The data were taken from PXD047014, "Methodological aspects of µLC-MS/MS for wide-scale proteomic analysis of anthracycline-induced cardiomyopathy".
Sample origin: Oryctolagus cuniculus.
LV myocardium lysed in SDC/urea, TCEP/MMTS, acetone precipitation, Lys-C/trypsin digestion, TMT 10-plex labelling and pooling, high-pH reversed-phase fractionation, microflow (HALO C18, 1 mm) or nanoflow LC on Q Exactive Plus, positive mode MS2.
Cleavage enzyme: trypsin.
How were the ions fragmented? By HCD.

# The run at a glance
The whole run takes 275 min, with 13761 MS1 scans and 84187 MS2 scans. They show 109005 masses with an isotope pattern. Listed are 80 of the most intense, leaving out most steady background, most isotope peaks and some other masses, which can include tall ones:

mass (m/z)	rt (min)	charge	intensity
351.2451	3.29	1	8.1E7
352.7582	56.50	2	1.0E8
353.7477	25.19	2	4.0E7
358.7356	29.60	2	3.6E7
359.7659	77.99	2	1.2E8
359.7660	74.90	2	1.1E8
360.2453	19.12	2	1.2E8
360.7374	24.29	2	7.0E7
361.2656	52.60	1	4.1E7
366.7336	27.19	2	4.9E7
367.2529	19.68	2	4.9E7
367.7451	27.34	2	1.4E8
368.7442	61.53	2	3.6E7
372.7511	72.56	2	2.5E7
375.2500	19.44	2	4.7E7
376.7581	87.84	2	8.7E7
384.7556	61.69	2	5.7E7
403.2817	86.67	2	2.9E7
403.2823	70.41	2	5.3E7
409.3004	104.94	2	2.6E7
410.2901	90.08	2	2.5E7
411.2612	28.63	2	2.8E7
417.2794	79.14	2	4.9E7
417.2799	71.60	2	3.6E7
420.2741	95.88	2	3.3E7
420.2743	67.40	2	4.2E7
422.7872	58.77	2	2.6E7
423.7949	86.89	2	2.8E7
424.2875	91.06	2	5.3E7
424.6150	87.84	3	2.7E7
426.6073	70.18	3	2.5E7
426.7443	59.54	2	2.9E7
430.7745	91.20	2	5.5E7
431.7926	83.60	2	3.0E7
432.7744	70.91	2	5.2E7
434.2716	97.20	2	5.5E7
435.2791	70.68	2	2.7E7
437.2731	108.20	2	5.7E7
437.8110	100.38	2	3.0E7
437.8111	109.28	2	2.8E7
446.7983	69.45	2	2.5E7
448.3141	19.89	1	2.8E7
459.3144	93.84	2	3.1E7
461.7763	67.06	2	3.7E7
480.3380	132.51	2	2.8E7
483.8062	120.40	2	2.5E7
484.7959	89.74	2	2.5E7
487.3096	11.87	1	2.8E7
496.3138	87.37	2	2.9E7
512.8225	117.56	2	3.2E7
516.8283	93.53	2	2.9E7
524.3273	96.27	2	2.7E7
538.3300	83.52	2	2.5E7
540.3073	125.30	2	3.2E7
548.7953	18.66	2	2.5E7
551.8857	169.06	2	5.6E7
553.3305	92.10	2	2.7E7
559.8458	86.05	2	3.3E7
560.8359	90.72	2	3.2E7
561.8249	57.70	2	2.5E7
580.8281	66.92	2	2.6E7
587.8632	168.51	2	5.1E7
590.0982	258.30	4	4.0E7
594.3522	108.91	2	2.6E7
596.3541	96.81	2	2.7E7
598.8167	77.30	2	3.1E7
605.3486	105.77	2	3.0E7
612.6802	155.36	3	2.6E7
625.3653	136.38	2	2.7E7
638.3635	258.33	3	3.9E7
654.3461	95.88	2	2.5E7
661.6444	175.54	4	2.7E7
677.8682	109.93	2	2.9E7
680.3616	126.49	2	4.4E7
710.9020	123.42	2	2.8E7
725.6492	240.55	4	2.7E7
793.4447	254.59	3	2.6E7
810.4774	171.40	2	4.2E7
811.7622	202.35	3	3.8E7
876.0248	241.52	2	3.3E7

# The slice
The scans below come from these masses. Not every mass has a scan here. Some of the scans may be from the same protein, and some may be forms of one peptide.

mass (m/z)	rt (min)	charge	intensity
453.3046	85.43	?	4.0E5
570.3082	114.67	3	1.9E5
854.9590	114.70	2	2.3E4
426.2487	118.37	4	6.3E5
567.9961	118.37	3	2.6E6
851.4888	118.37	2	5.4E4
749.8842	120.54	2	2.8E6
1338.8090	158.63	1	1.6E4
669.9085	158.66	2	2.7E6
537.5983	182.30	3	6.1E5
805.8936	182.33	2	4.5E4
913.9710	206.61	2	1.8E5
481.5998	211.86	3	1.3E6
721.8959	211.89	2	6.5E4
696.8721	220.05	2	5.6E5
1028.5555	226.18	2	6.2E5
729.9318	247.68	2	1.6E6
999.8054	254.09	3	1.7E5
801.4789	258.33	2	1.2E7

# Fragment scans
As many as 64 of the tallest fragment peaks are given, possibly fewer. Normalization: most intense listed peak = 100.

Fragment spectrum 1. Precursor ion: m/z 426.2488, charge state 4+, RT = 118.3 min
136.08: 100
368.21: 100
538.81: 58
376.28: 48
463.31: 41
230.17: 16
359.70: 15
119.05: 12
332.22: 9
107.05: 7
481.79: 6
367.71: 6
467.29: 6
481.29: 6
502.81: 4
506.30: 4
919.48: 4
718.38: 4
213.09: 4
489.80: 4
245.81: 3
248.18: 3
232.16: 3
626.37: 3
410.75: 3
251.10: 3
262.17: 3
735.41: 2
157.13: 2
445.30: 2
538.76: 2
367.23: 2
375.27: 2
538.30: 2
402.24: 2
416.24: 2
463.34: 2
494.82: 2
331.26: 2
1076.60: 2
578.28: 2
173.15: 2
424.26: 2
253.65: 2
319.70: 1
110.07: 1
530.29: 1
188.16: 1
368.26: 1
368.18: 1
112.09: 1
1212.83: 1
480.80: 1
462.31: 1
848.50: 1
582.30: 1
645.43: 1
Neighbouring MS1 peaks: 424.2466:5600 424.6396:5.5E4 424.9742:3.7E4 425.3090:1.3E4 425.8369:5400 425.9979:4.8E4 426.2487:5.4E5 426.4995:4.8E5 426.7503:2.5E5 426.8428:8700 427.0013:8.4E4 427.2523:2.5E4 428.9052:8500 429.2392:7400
Hits:
1. (+229.16)-HRPDLIDYSK(+229.16) [99%]
Matched peaks: [(376.28, "y1"), (463.31, "y2"), (232.16, "y2^2"), (626.37, "y3"), (367.23, "b1"), (262.17, "b2^2"), (735.41, "b4"), (368.21, "b4^2"), (245.81, "b4^3"), (848.50, "b5"), (481.29, "b6^2"), (1076.60, "b7"), (538.81, "b7^2"), (445.30, "y2-H2O"), (506.30, "b2-NH3"), (253.65, "b2-NH3^2"), (718.38, "b4-NH3"), (359.70, "b4-NH3^2"), (416.24, "b5-NH3^2"), (530.29, "b7-NH3^2"), (213.09, "int(PD)"), (251.10, "int(YS)"), (110.07, "imm H"), (112.09, "imm R-NH3"), (136.08, "imm Y"), (230.17, "tag ion"), (481.79, "b6^2 isotope")]

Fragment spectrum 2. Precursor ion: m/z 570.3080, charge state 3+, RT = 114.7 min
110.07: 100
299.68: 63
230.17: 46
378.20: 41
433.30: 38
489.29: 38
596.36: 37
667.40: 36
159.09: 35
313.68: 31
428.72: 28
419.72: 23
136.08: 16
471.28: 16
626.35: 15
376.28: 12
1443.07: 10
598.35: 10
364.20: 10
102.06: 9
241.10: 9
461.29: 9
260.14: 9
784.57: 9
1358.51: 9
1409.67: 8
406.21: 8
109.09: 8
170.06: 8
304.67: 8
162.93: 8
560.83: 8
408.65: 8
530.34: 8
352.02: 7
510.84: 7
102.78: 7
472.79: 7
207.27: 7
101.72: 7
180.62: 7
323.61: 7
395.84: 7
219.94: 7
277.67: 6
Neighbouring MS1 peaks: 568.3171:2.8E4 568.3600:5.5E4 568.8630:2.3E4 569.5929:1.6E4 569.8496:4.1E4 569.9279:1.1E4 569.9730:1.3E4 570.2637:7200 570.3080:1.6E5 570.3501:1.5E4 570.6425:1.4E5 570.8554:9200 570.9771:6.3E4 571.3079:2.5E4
Hits:
1. (+229.16)-ASTHETWAYGK(+229.16) [99%]
Matched peaks: [(376.28, "y1"), (433.30, "y2"), (596.36, "y3"), (667.40, "y4"), (489.29, "b3"), (626.35, "b4"), (313.68, "b4^2"), (378.20, "b5^2"), (428.72, "b6^2"), (471.28, "b3-H2O"), (419.72, "b6-H2O^2"), (461.29, "a3"), (598.35, "a4"), (102.06, "imm E"), (110.07, "imm H"), (136.08, "imm Y"), (159.09, "imm W"), (230.17, "tag ion")]

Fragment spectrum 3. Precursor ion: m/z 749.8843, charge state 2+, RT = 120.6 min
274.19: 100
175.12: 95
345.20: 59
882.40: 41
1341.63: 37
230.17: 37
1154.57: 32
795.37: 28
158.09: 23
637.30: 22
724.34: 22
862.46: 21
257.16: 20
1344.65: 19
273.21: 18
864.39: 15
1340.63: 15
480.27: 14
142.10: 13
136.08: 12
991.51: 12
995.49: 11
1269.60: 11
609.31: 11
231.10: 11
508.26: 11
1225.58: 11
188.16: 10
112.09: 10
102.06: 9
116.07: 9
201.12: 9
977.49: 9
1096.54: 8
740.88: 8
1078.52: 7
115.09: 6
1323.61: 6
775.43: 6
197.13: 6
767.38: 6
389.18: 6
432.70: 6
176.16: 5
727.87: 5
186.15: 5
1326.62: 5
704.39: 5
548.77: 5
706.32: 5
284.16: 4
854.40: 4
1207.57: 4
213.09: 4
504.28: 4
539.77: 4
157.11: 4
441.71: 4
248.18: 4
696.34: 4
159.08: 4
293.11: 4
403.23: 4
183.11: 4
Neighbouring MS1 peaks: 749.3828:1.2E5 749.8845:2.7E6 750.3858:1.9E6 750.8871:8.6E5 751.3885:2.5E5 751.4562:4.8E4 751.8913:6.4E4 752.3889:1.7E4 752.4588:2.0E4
Hits:
1. (+229.16)-DYESASLTEVR [99%]
Matched peaks: [(175.12, "y1"), (274.19, "y2"), (403.23, "y3"), (504.28, "y4"), (704.39, "y6"), (775.43, "y7"), (862.46, "y8"), (991.51, "y9"), (1154.57, "y10"), (345.20, "b1"), (508.26, "b2"), (637.30, "b3"), (724.34, "b4"), (795.37, "b5"), (882.40, "b6"), (995.49, "b7"), (1096.54, "b8"), (1225.58, "b9"), (157.11, "y1-H2O"), (158.09, "y1-NH3"), (257.16, "y2-NH3"), (706.32, "b4-H2O"), (864.39, "b6-H2O"), (977.49, "b7-H2O"), (1078.52, "b8-H2O"), (1207.57, "b9-H2O"), (480.27, "a2"), (609.31, "a3"), (696.34, "a4"), (767.38, "a5"), (854.40, "a6"), (740.88, "p-H2O^2"), (159.08, "int(SA)"), (183.11, "int(SL-H2O)"), (201.12, "int(SL)"), (213.09, "int(TE-H2O)"), (231.10, "int(TE)"), (293.11, "int(YE)"), (102.06, "imm E"), (112.09, "imm R-NH3"), (136.08, "imm Y"), (230.17, "tag ion")]

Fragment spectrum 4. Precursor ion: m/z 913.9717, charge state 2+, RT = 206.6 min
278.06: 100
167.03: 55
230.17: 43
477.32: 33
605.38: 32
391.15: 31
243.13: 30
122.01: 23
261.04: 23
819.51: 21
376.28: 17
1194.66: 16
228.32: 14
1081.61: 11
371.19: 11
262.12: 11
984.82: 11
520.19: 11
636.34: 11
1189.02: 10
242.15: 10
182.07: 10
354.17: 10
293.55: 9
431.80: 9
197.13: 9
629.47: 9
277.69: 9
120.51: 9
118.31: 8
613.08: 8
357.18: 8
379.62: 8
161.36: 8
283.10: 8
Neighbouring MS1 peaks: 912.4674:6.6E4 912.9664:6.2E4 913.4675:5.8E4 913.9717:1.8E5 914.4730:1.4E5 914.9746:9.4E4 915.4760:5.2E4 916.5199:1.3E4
Hits:
1. C(+45.99)QLEINFNTLQTK(+229.16) [99%]
Matched peaks: [(376.28, "y1"), (477.32, "y2"), (605.38, "y3"), (819.51, "y5"), (1194.66, "y8"), (278.06, "b2"), (391.15, "b3"), (520.19, "b4"), (261.04, "b2-NH3"), (122.01, "a1"), (242.15, "int(QL)"), (243.13, "int(LE)"), (262.12, "int(NF)"), (357.18, "int(EIN)"), (371.19, "int(QLE)"), (230.17, "tag ion")]

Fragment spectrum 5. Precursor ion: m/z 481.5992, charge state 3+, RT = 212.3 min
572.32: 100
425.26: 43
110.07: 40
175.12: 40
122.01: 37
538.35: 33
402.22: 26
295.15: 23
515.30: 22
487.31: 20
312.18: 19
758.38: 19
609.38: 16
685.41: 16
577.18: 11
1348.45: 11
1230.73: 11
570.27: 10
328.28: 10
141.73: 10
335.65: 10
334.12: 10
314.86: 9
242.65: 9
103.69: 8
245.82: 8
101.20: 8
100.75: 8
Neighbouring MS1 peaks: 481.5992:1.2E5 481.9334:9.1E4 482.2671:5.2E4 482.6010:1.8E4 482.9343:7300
Hits:
1. (+229.16)-DGLGLC(+45.99)ALIHR [99%]
Matched peaks: [(175.12, "y1"), (312.18, "y2"), (425.26, "y3"), (538.35, "y4"), (609.38, "y5"), (758.38, "y6"), (402.22, "b2"), (515.30, "b3"), (572.32, "b4"), (685.41, "b5"), (295.15, "y2-NH3"), (487.31, "a3"), (334.12, "int(LC(+45.99)A)"), (110.07, "imm H")]

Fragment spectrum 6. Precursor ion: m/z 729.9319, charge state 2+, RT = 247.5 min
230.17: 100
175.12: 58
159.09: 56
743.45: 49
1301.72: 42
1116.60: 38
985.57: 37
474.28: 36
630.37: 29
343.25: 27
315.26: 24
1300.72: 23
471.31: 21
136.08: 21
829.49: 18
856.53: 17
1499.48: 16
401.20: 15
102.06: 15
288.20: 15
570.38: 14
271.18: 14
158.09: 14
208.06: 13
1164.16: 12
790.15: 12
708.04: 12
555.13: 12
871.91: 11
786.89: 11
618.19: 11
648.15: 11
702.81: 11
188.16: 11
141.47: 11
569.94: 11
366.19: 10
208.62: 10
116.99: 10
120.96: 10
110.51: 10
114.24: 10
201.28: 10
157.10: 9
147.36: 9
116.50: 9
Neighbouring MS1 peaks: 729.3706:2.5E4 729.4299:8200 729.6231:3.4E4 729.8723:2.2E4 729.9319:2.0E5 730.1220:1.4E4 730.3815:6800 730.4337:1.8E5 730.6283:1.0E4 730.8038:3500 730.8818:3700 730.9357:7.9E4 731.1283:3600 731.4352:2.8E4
Hits:
1. (+229.16)-LASELLEWIR [99%]
Matched peaks: [(175.12, "y1"), (288.20, "y2"), (474.28, "y3"), (829.49, "y6"), (1116.60, "y9"), (343.25, "b1"), (630.37, "b4"), (743.45, "b5"), (856.53, "b6"), (985.57, "b7"), (158.09, "y1-NH3"), (271.18, "y2-NH3"), (315.26, "a1"), (401.20, "int(ASEL)"), (102.06, "imm E"), (159.09, "imm W"), (230.17, "tag ion")]

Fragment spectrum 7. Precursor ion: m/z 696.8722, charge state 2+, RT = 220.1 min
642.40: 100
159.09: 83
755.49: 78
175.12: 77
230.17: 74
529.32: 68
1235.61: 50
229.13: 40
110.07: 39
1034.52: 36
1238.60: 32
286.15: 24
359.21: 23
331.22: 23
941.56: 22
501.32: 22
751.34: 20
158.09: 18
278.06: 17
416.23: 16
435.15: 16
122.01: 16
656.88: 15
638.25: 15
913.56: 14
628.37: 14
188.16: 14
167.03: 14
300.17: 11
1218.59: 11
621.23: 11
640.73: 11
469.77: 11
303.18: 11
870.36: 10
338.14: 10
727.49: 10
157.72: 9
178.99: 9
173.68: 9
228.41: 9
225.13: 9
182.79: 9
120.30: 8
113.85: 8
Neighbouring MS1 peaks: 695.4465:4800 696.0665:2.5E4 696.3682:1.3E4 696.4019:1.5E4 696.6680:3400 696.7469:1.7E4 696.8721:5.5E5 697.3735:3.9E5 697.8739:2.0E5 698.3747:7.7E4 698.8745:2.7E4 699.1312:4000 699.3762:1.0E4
Hits:
1. (+229.16)-EGLLLWC(+45.99)QR [99%]
Matched peaks: [(175.12, "y1"), (303.18, "y2"), (638.25, "y4"), (751.34, "y5"), (1034.52, "y8"), (359.21, "b1"), (416.23, "b2"), (529.32, "b3"), (642.40, "b4"), (755.49, "b5"), (941.56, "b6"), (158.09, "y1-NH3"), (286.15, "y2-NH3"), (435.15, "y3-NH3"), (621.23, "y4-NH3"), (331.22, "a1"), (501.32, "a3"), (727.49, "a5"), (278.06, "int(C(+45.99)Q)"), (300.17, "int(LW)"), (159.09, "imm W"), (230.17, "tag ion")]

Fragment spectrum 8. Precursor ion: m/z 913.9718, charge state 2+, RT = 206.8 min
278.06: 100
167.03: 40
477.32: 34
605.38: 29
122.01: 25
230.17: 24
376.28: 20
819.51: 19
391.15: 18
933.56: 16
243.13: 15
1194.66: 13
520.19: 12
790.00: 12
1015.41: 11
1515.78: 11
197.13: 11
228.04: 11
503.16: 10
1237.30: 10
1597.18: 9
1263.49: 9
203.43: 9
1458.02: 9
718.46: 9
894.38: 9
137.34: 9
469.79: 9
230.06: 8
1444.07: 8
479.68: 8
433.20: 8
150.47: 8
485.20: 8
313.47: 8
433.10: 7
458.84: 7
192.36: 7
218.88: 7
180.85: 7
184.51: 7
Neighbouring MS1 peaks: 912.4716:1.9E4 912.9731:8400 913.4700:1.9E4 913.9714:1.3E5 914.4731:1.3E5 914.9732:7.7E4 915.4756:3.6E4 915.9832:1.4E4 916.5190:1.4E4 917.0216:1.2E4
Same precursor as scan 4 and at about the same time. Recurring here: that scan's b2, b3, b4, y1, y2, y3, y5 and y8.
Hits:
1. C(+45.99)QLEINFNTLQTK(+229.16) [99%]
Matched peaks: [(376.28, "y1"), (477.32, "y2"), (605.38, "y3"), (718.46, "y4"), (819.51, "y5"), (933.56, "y6"), (1194.66, "y8"), (278.06, "b2"), (391.15, "b3"), (520.19, "b4"), (894.38, "b7"), (503.16, "b4-NH3"), (122.01, "a1"), (243.13, "int(LE)"), (230.17, "tag ion")]

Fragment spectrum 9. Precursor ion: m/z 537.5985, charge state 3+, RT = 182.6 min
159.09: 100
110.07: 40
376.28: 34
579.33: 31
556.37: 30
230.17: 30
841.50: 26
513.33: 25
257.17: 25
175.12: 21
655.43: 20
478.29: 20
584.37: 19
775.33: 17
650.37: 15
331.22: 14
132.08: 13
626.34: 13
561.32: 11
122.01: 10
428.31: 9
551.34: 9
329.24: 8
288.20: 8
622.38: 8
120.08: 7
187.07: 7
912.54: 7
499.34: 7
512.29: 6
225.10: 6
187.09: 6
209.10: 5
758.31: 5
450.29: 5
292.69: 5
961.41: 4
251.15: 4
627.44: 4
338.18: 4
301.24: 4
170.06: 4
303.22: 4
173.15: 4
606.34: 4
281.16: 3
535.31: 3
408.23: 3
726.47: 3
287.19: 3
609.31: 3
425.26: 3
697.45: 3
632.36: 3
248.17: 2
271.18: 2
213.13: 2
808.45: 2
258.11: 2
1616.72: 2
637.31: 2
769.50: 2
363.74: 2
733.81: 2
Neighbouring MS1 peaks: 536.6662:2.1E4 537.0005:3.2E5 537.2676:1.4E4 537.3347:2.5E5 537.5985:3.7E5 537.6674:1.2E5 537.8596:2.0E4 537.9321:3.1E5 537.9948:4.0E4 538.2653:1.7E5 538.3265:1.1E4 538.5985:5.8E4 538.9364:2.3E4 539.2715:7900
Hits:
1. (+229.16)-TFTAWC(+45.99)NSHLR [99%]
Matched peaks: [(175.12, "y1"), (288.20, "y2"), (425.26, "y3"), (213.13, "y3^2"), (512.29, "y4"), (626.34, "y5"), (775.33, "y6"), (961.41, "y7"), (331.22, "b1"), (478.29, "b2"), (579.33, "b3"), (650.37, "b4"), (271.18, "y2-NH3"), (408.23, "y3-NH3"), (609.31, "y5-NH3"), (758.31, "y6-NH3"), (561.32, "b3-H2O"), (632.36, "b4-H2O"), (303.22, "a1"), (450.29, "a2"), (551.34, "a3"), (622.38, "a4"), (225.10, "int(SH)"), (251.15, "int(HL)"), (338.18, "int(SHL)"), (110.07, "imm H"), (120.08, "imm F"), (159.09, "imm W"), (230.17, "tag ion")]

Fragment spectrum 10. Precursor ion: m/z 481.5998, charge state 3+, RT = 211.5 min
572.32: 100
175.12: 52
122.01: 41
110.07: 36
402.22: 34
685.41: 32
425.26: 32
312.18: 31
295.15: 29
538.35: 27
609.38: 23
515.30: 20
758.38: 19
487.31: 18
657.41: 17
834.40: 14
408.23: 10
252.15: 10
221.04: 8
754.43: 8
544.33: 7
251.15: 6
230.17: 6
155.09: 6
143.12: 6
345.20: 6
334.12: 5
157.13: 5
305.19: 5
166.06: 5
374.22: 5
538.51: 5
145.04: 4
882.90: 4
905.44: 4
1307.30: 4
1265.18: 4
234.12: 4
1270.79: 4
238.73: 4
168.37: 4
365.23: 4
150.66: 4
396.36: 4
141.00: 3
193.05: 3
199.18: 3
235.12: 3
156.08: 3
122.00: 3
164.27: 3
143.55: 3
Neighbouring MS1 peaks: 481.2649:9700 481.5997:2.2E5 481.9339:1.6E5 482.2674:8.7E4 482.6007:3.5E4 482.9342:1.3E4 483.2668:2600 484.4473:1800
The same precursor as scan 5. Shared peaks include that scan's b4, b5, y1, y2, y3, y4, y5 and y6.
Hits:
1. (+229.16)-DGLGLC(+45.99)ALIHR [99%]
Matched peaks: [(175.12, "y1"), (312.18, "y2"), (425.26, "y3"), (538.35, "y4"), (609.38, "y5"), (305.19, "y5^2"), (758.38, "y6"), (345.20, "b1"), (402.22, "b2"), (515.30, "b3"), (572.32, "b4"), (685.41, "b5"), (834.40, "b6"), (905.44, "b7"), (295.15, "y2-NH3"), (408.23, "y3-NH3"), (374.22, "a2"), (487.31, "a3"), (544.33, "a4"), (657.41, "a5"), (193.05, "int(C(+45.99)A-CO)"), (221.04, "int(C(+45.99)A)"), (251.15, "int(IH)"), (334.12, "int(LC(+45.99)A)"), (110.07, "imm H"), (230.17, "tag ion")]

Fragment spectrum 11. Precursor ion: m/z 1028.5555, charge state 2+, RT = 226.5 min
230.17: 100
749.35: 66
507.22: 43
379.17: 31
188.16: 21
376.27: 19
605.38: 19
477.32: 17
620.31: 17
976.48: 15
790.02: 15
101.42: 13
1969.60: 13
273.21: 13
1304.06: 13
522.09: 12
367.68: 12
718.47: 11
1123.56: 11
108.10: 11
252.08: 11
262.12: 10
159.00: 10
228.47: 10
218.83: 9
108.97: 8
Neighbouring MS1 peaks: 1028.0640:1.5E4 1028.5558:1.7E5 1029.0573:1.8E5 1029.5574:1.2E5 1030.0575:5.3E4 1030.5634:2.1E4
Against scan 8, the neutral mass is about 229.17 Da heavier. Recurring here: that scan's y1, y2, y3 and y4. Moved by the same mass: that scan's b2 to 507.22, b3 to 620.31, b4 to 749.35.
Hits:
1. (+229.16)-C(+45.99)QLEINFNTLQTK(+229.16) [99%]
Matched peaks: [(376.27, "y1"), (477.32, "y2"), (605.38, "y3"), (718.47, "y4"), (379.17, "b1"), (507.22, "b2"), (620.31, "b3"), (749.35, "b4"), (976.48, "b6"), (262.12, "int(NF)"), (230.17, "tag ion")]

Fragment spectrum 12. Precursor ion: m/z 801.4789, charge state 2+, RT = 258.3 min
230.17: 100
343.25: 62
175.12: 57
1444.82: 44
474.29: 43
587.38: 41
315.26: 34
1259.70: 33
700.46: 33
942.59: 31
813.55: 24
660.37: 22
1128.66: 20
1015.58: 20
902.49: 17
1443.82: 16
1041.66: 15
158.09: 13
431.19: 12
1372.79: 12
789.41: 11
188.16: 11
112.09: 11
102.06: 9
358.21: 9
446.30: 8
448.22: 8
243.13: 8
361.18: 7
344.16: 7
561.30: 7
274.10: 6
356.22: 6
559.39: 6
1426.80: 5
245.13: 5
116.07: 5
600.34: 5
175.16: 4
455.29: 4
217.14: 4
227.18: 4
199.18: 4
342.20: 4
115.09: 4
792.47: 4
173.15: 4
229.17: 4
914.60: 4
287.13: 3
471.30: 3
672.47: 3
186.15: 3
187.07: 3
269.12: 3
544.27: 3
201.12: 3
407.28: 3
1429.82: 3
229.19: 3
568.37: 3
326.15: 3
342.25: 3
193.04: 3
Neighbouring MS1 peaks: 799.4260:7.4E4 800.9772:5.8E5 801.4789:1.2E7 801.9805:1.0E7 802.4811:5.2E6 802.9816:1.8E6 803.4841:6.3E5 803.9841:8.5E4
Hits:
1. (+229.16)-LMLLLEVISGER [99%]
Matched peaks: [(175.12, "y1"), (361.18, "y3"), (448.22, "y4"), (561.30, "y5"), (660.37, "y6"), (789.41, "y7"), (902.49, "y8"), (1015.58, "y9"), (1128.66, "y10"), (1259.70, "y11"), (343.25, "b1"), (474.29, "b2"), (587.38, "b3"), (700.46, "b4"), (813.55, "b5"), (942.59, "b6"), (1041.66, "b7"), (158.09, "y1-NH3"), (287.13, "y2-NH3"), (344.16, "y3-NH3"), (431.19, "y4-NH3"), (544.27, "y5-NH3"), (315.26, "a1"), (446.30, "a2"), (559.39, "a3"), (672.47, "a4"), (914.60, "a6"), (792.47, "p-H2O^2"), (187.07, "int(GE)"), (199.18, "int(LL-CO)"), (201.12, "int(IS)"), (217.14, "int(ML-CO)"), (227.18, "int(LL)"), (243.13, "int(LE)"), (245.13, "int(ML)"), (274.10, "int(SGE)"), (342.20, "int(LEV)"), (356.22, "int(LLE)"), (358.21, "int(MLL)"), (455.29, "int(LLEV)"), (471.30, "int(MLLL)"), (102.06, "imm E"), (112.09, "imm R-NH3"), (230.17, "tag ion")]

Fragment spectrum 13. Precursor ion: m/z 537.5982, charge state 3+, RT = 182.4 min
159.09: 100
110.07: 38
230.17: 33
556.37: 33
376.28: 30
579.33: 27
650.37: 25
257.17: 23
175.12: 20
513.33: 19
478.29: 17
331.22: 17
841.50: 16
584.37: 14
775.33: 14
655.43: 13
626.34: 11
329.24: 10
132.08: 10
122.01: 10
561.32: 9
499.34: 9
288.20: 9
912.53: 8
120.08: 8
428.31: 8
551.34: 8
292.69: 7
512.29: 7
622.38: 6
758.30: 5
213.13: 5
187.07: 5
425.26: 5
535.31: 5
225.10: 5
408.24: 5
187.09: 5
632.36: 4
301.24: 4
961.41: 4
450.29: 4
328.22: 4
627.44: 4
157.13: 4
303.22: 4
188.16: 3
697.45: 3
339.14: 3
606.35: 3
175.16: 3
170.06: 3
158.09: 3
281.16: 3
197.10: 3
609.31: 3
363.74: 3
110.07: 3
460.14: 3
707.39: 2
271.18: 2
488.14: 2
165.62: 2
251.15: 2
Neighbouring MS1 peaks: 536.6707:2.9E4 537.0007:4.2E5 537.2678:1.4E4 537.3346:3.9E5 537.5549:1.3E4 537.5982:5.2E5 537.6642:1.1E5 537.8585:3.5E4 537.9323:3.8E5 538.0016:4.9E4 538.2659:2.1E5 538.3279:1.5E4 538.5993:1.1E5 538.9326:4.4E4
Same precursor as scan 9 and at about the same time. Shared peaks include scan 9's y1, y2, y3, y3^2, y4, y5, y6 and y7.
Hits:
1. (+229.16)-TFTAWC(+45.99)NSHLR [99%]
Matched peaks: [(175.12, "y1"), (288.20, "y2"), (425.26, "y3"), (213.13, "y3^2"), (512.29, "y4"), (626.34, "y5"), (775.33, "y6"), (961.41, "y7"), (331.22, "b1"), (478.29, "b2"), (579.33, "b3"), (650.37, "b4"), (158.09, "y1-NH3"), (271.18, "y2-NH3"), (408.24, "y3-NH3"), (609.31, "y5-NH3"), (758.30, "y6-NH3"), (561.32, "b3-H2O"), (632.36, "b4-H2O"), (303.22, "a1"), (450.29, "a2"), (551.34, "a3"), (622.38, "a4"), (197.10, "int(SH-CO)"), (225.10, "int(SH)"), (251.15, "int(HL)"), (339.14, "int(NSH)"), (488.14, "int(C(+45.99)NSH)"), (110.07, "imm H"), (120.08, "imm F"), (159.09, "imm W"), (230.17, "tag ion")]

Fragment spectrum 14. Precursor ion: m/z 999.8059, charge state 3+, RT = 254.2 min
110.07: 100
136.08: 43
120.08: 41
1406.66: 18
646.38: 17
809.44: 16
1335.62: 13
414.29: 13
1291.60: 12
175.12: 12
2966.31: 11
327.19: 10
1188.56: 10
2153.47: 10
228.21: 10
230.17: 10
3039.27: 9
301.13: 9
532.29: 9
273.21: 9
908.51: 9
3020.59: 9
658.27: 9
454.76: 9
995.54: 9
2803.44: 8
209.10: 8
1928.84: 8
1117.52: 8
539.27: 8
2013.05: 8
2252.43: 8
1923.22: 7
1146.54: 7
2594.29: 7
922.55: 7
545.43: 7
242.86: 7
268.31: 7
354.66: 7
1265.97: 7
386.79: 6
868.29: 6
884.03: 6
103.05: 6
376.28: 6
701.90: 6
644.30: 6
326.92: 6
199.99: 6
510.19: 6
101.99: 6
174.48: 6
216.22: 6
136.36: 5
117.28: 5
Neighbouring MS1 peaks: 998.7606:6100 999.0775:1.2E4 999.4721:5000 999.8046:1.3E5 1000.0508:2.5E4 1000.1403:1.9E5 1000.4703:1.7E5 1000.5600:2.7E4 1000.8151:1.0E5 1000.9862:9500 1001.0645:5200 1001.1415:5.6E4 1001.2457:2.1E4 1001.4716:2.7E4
Hits:
1. (+229.16)-AIMTYVSC(+45.99)FYHAFAGAEQAETAANR [99%]
Matched peaks: [(175.12, "y1"), (532.29, "y5"), (1117.52, "y11"), (1188.56, "y12"), (1335.62, "y13"), (1406.66, "y14"), (414.29, "b2"), (646.38, "b4"), (809.44, "b5"), (908.51, "b6"), (995.54, "b7"), (1291.60, "b9"), (644.30, "y6-NH3"), (273.21, "a1"), (209.10, "int(HA)"), (301.13, "int(YH)"), (110.07, "imm H"), (120.08, "imm F"), (136.08, "imm Y"), (230.17, "tag ion")]

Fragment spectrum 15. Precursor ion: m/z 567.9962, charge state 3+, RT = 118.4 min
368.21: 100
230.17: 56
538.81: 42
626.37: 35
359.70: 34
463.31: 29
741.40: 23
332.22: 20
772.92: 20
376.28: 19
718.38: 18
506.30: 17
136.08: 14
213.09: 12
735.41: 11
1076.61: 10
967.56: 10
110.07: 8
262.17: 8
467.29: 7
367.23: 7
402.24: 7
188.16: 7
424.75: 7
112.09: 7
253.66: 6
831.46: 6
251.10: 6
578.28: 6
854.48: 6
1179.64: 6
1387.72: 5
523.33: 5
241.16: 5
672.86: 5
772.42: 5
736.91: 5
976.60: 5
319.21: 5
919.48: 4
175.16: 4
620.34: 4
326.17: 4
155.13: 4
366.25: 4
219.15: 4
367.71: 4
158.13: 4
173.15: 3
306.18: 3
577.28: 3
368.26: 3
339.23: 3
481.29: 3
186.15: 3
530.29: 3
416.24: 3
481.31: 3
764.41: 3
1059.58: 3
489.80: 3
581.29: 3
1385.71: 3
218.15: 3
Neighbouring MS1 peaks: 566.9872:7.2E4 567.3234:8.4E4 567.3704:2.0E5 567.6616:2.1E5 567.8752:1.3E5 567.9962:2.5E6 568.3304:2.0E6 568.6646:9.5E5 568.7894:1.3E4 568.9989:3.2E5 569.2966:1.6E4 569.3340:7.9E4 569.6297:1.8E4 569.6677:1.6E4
Same neutral mass as scan 1, at another charge and at about the same time. The peaks in common include that scan's b4, b4^2, b6^2, b7, b7^2, y1, y2 and y3.
Hits:
1. (+229.16)-HRPDLIDYSK(+229.16) [99%]
Matched peaks: [(376.28, "y1"), (463.31, "y2"), (626.37, "y3"), (741.40, "y4"), (854.48, "y5"), (967.56, "y6"), (1179.64, "y8"), (367.23, "b1"), (523.33, "b2"), (262.17, "b2^2"), (735.41, "b4"), (368.21, "b4^2"), (424.75, "b5^2"), (481.29, "b6^2"), (1076.61, "b7"), (538.81, "b7^2"), (620.34, "b8^2"), (506.30, "b2-NH3"), (253.66, "b2-NH3^2"), (718.38, "b4-NH3"), (359.70, "b4-NH3^2"), (831.46, "b5-NH3"), (416.24, "b5-NH3^2"), (1059.58, "b7-NH3"), (530.29, "b7-NH3^2"), (339.23, "a1"), (213.09, "int(PD)"), (251.10, "int(YS)"), (326.17, "int(PDL)"), (110.07, "imm H"), (112.09, "imm R-NH3"), (136.08, "imm Y"), (230.17, "tag ion")]

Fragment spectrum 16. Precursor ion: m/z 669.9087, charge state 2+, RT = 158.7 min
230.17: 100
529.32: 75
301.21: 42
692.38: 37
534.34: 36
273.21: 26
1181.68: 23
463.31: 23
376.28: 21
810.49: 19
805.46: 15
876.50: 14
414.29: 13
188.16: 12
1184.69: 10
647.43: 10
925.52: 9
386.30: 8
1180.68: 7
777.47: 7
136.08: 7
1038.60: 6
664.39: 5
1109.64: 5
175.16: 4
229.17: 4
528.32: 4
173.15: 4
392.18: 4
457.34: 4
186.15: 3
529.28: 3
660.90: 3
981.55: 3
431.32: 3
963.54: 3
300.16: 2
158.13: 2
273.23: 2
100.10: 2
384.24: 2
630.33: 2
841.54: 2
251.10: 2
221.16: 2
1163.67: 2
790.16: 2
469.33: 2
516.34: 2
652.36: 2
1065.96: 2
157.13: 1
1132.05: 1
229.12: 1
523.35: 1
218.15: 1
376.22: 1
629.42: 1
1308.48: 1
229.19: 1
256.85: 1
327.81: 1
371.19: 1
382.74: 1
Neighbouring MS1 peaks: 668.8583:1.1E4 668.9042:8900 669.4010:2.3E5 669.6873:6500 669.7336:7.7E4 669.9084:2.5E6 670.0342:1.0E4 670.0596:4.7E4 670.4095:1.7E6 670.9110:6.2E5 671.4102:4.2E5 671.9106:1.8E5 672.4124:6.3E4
Hits:
1. (+229.16)-ALDYIASK(+229.16) [99%]
Matched peaks: [(376.28, "y1"), (463.31, "y2"), (534.34, "y3"), (647.43, "y4"), (810.49, "y5"), (925.52, "y6"), (1038.60, "y7"), (301.21, "b1"), (414.29, "b2"), (529.32, "b3"), (692.38, "b4"), (805.46, "b5"), (876.50, "b6"), (963.54, "b7"), (516.34, "y3-H2O"), (629.42, "y4-H2O"), (273.21, "a1"), (386.30, "a2"), (664.39, "a4"), (777.47, "a5"), (660.90, "p-H2O^2"), (229.12, "int(LD)"), (392.18, "int(LDY)"), (136.08, "imm Y"), (230.17, "tag ion")]

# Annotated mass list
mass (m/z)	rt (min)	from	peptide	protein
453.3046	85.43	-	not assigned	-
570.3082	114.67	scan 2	(+229.16)-ASTHETWAYGK(+229.16)	ACTN2
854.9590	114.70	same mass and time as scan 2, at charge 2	(+229.16)-ASTHETWAYGK(+229.16)	ACTN2
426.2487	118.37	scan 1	(+229.16)-HRPDLIDYSK(+229.16)	ACTN2
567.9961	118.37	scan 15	(+229.16)-HRPDLIDYSK(+229.16)	ACTN2
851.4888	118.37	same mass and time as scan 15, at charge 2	(+229.16)-HRPDLIDYSK(+229.16)	ACTN2
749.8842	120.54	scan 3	(+229.16)-DYESASLTEVR	ACTN2
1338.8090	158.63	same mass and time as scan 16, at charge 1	(+229.16)-ALDYIASK(+229.16)	ACTN2
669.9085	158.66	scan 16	(+229.16)-ALDYIASK(+229.16)	ACTN2
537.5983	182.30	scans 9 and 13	(+229.16)-TFTAWC(+45.99)NSHLR	ACTN2
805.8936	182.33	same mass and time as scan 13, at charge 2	(+229.16)-TFTAWC(+45.99)NSHLR	ACTN2
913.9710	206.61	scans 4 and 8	C(+45.99)QLEINFNTLQTK(+229.16)	ACTN2
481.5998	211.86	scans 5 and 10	(+229.16)-DGLGLC(+45.99)ALIHR	ACTN2
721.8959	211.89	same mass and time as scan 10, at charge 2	(+229.16)-DGLGLC(+45.99)ALIHR	ACTN2
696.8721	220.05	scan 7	(+229.16)-EGLLLWC(+45.99)QR	ACTN2
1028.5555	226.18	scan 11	(+229.16)-C(+45.99)QLEINFNTLQTK(+229.16)	ACTN2
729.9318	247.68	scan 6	(+229.16)-LASELLEWIR	ACTN2
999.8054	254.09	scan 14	(+229.16)-AIMTYVSC(+45.99)FYHAFAGAEQAETAANR	ACTN2
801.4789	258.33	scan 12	(+229.16)-LMLLLEVISGER	ACTN2

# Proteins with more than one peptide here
- Scans 1, 2, 3, 4, 5, 6, 7, 8, 9, 10, 11, 12, 13, 14, 15 and 16: 11 peptides of F-actin cross-linking protein (ACTN2, G1TEM1). These scans cover residues 43-53, 72-83, 103-110, 155-163, 182-202, 244-268, 289-298, 339-351, 409-419 and 427-437 of its 893 residues.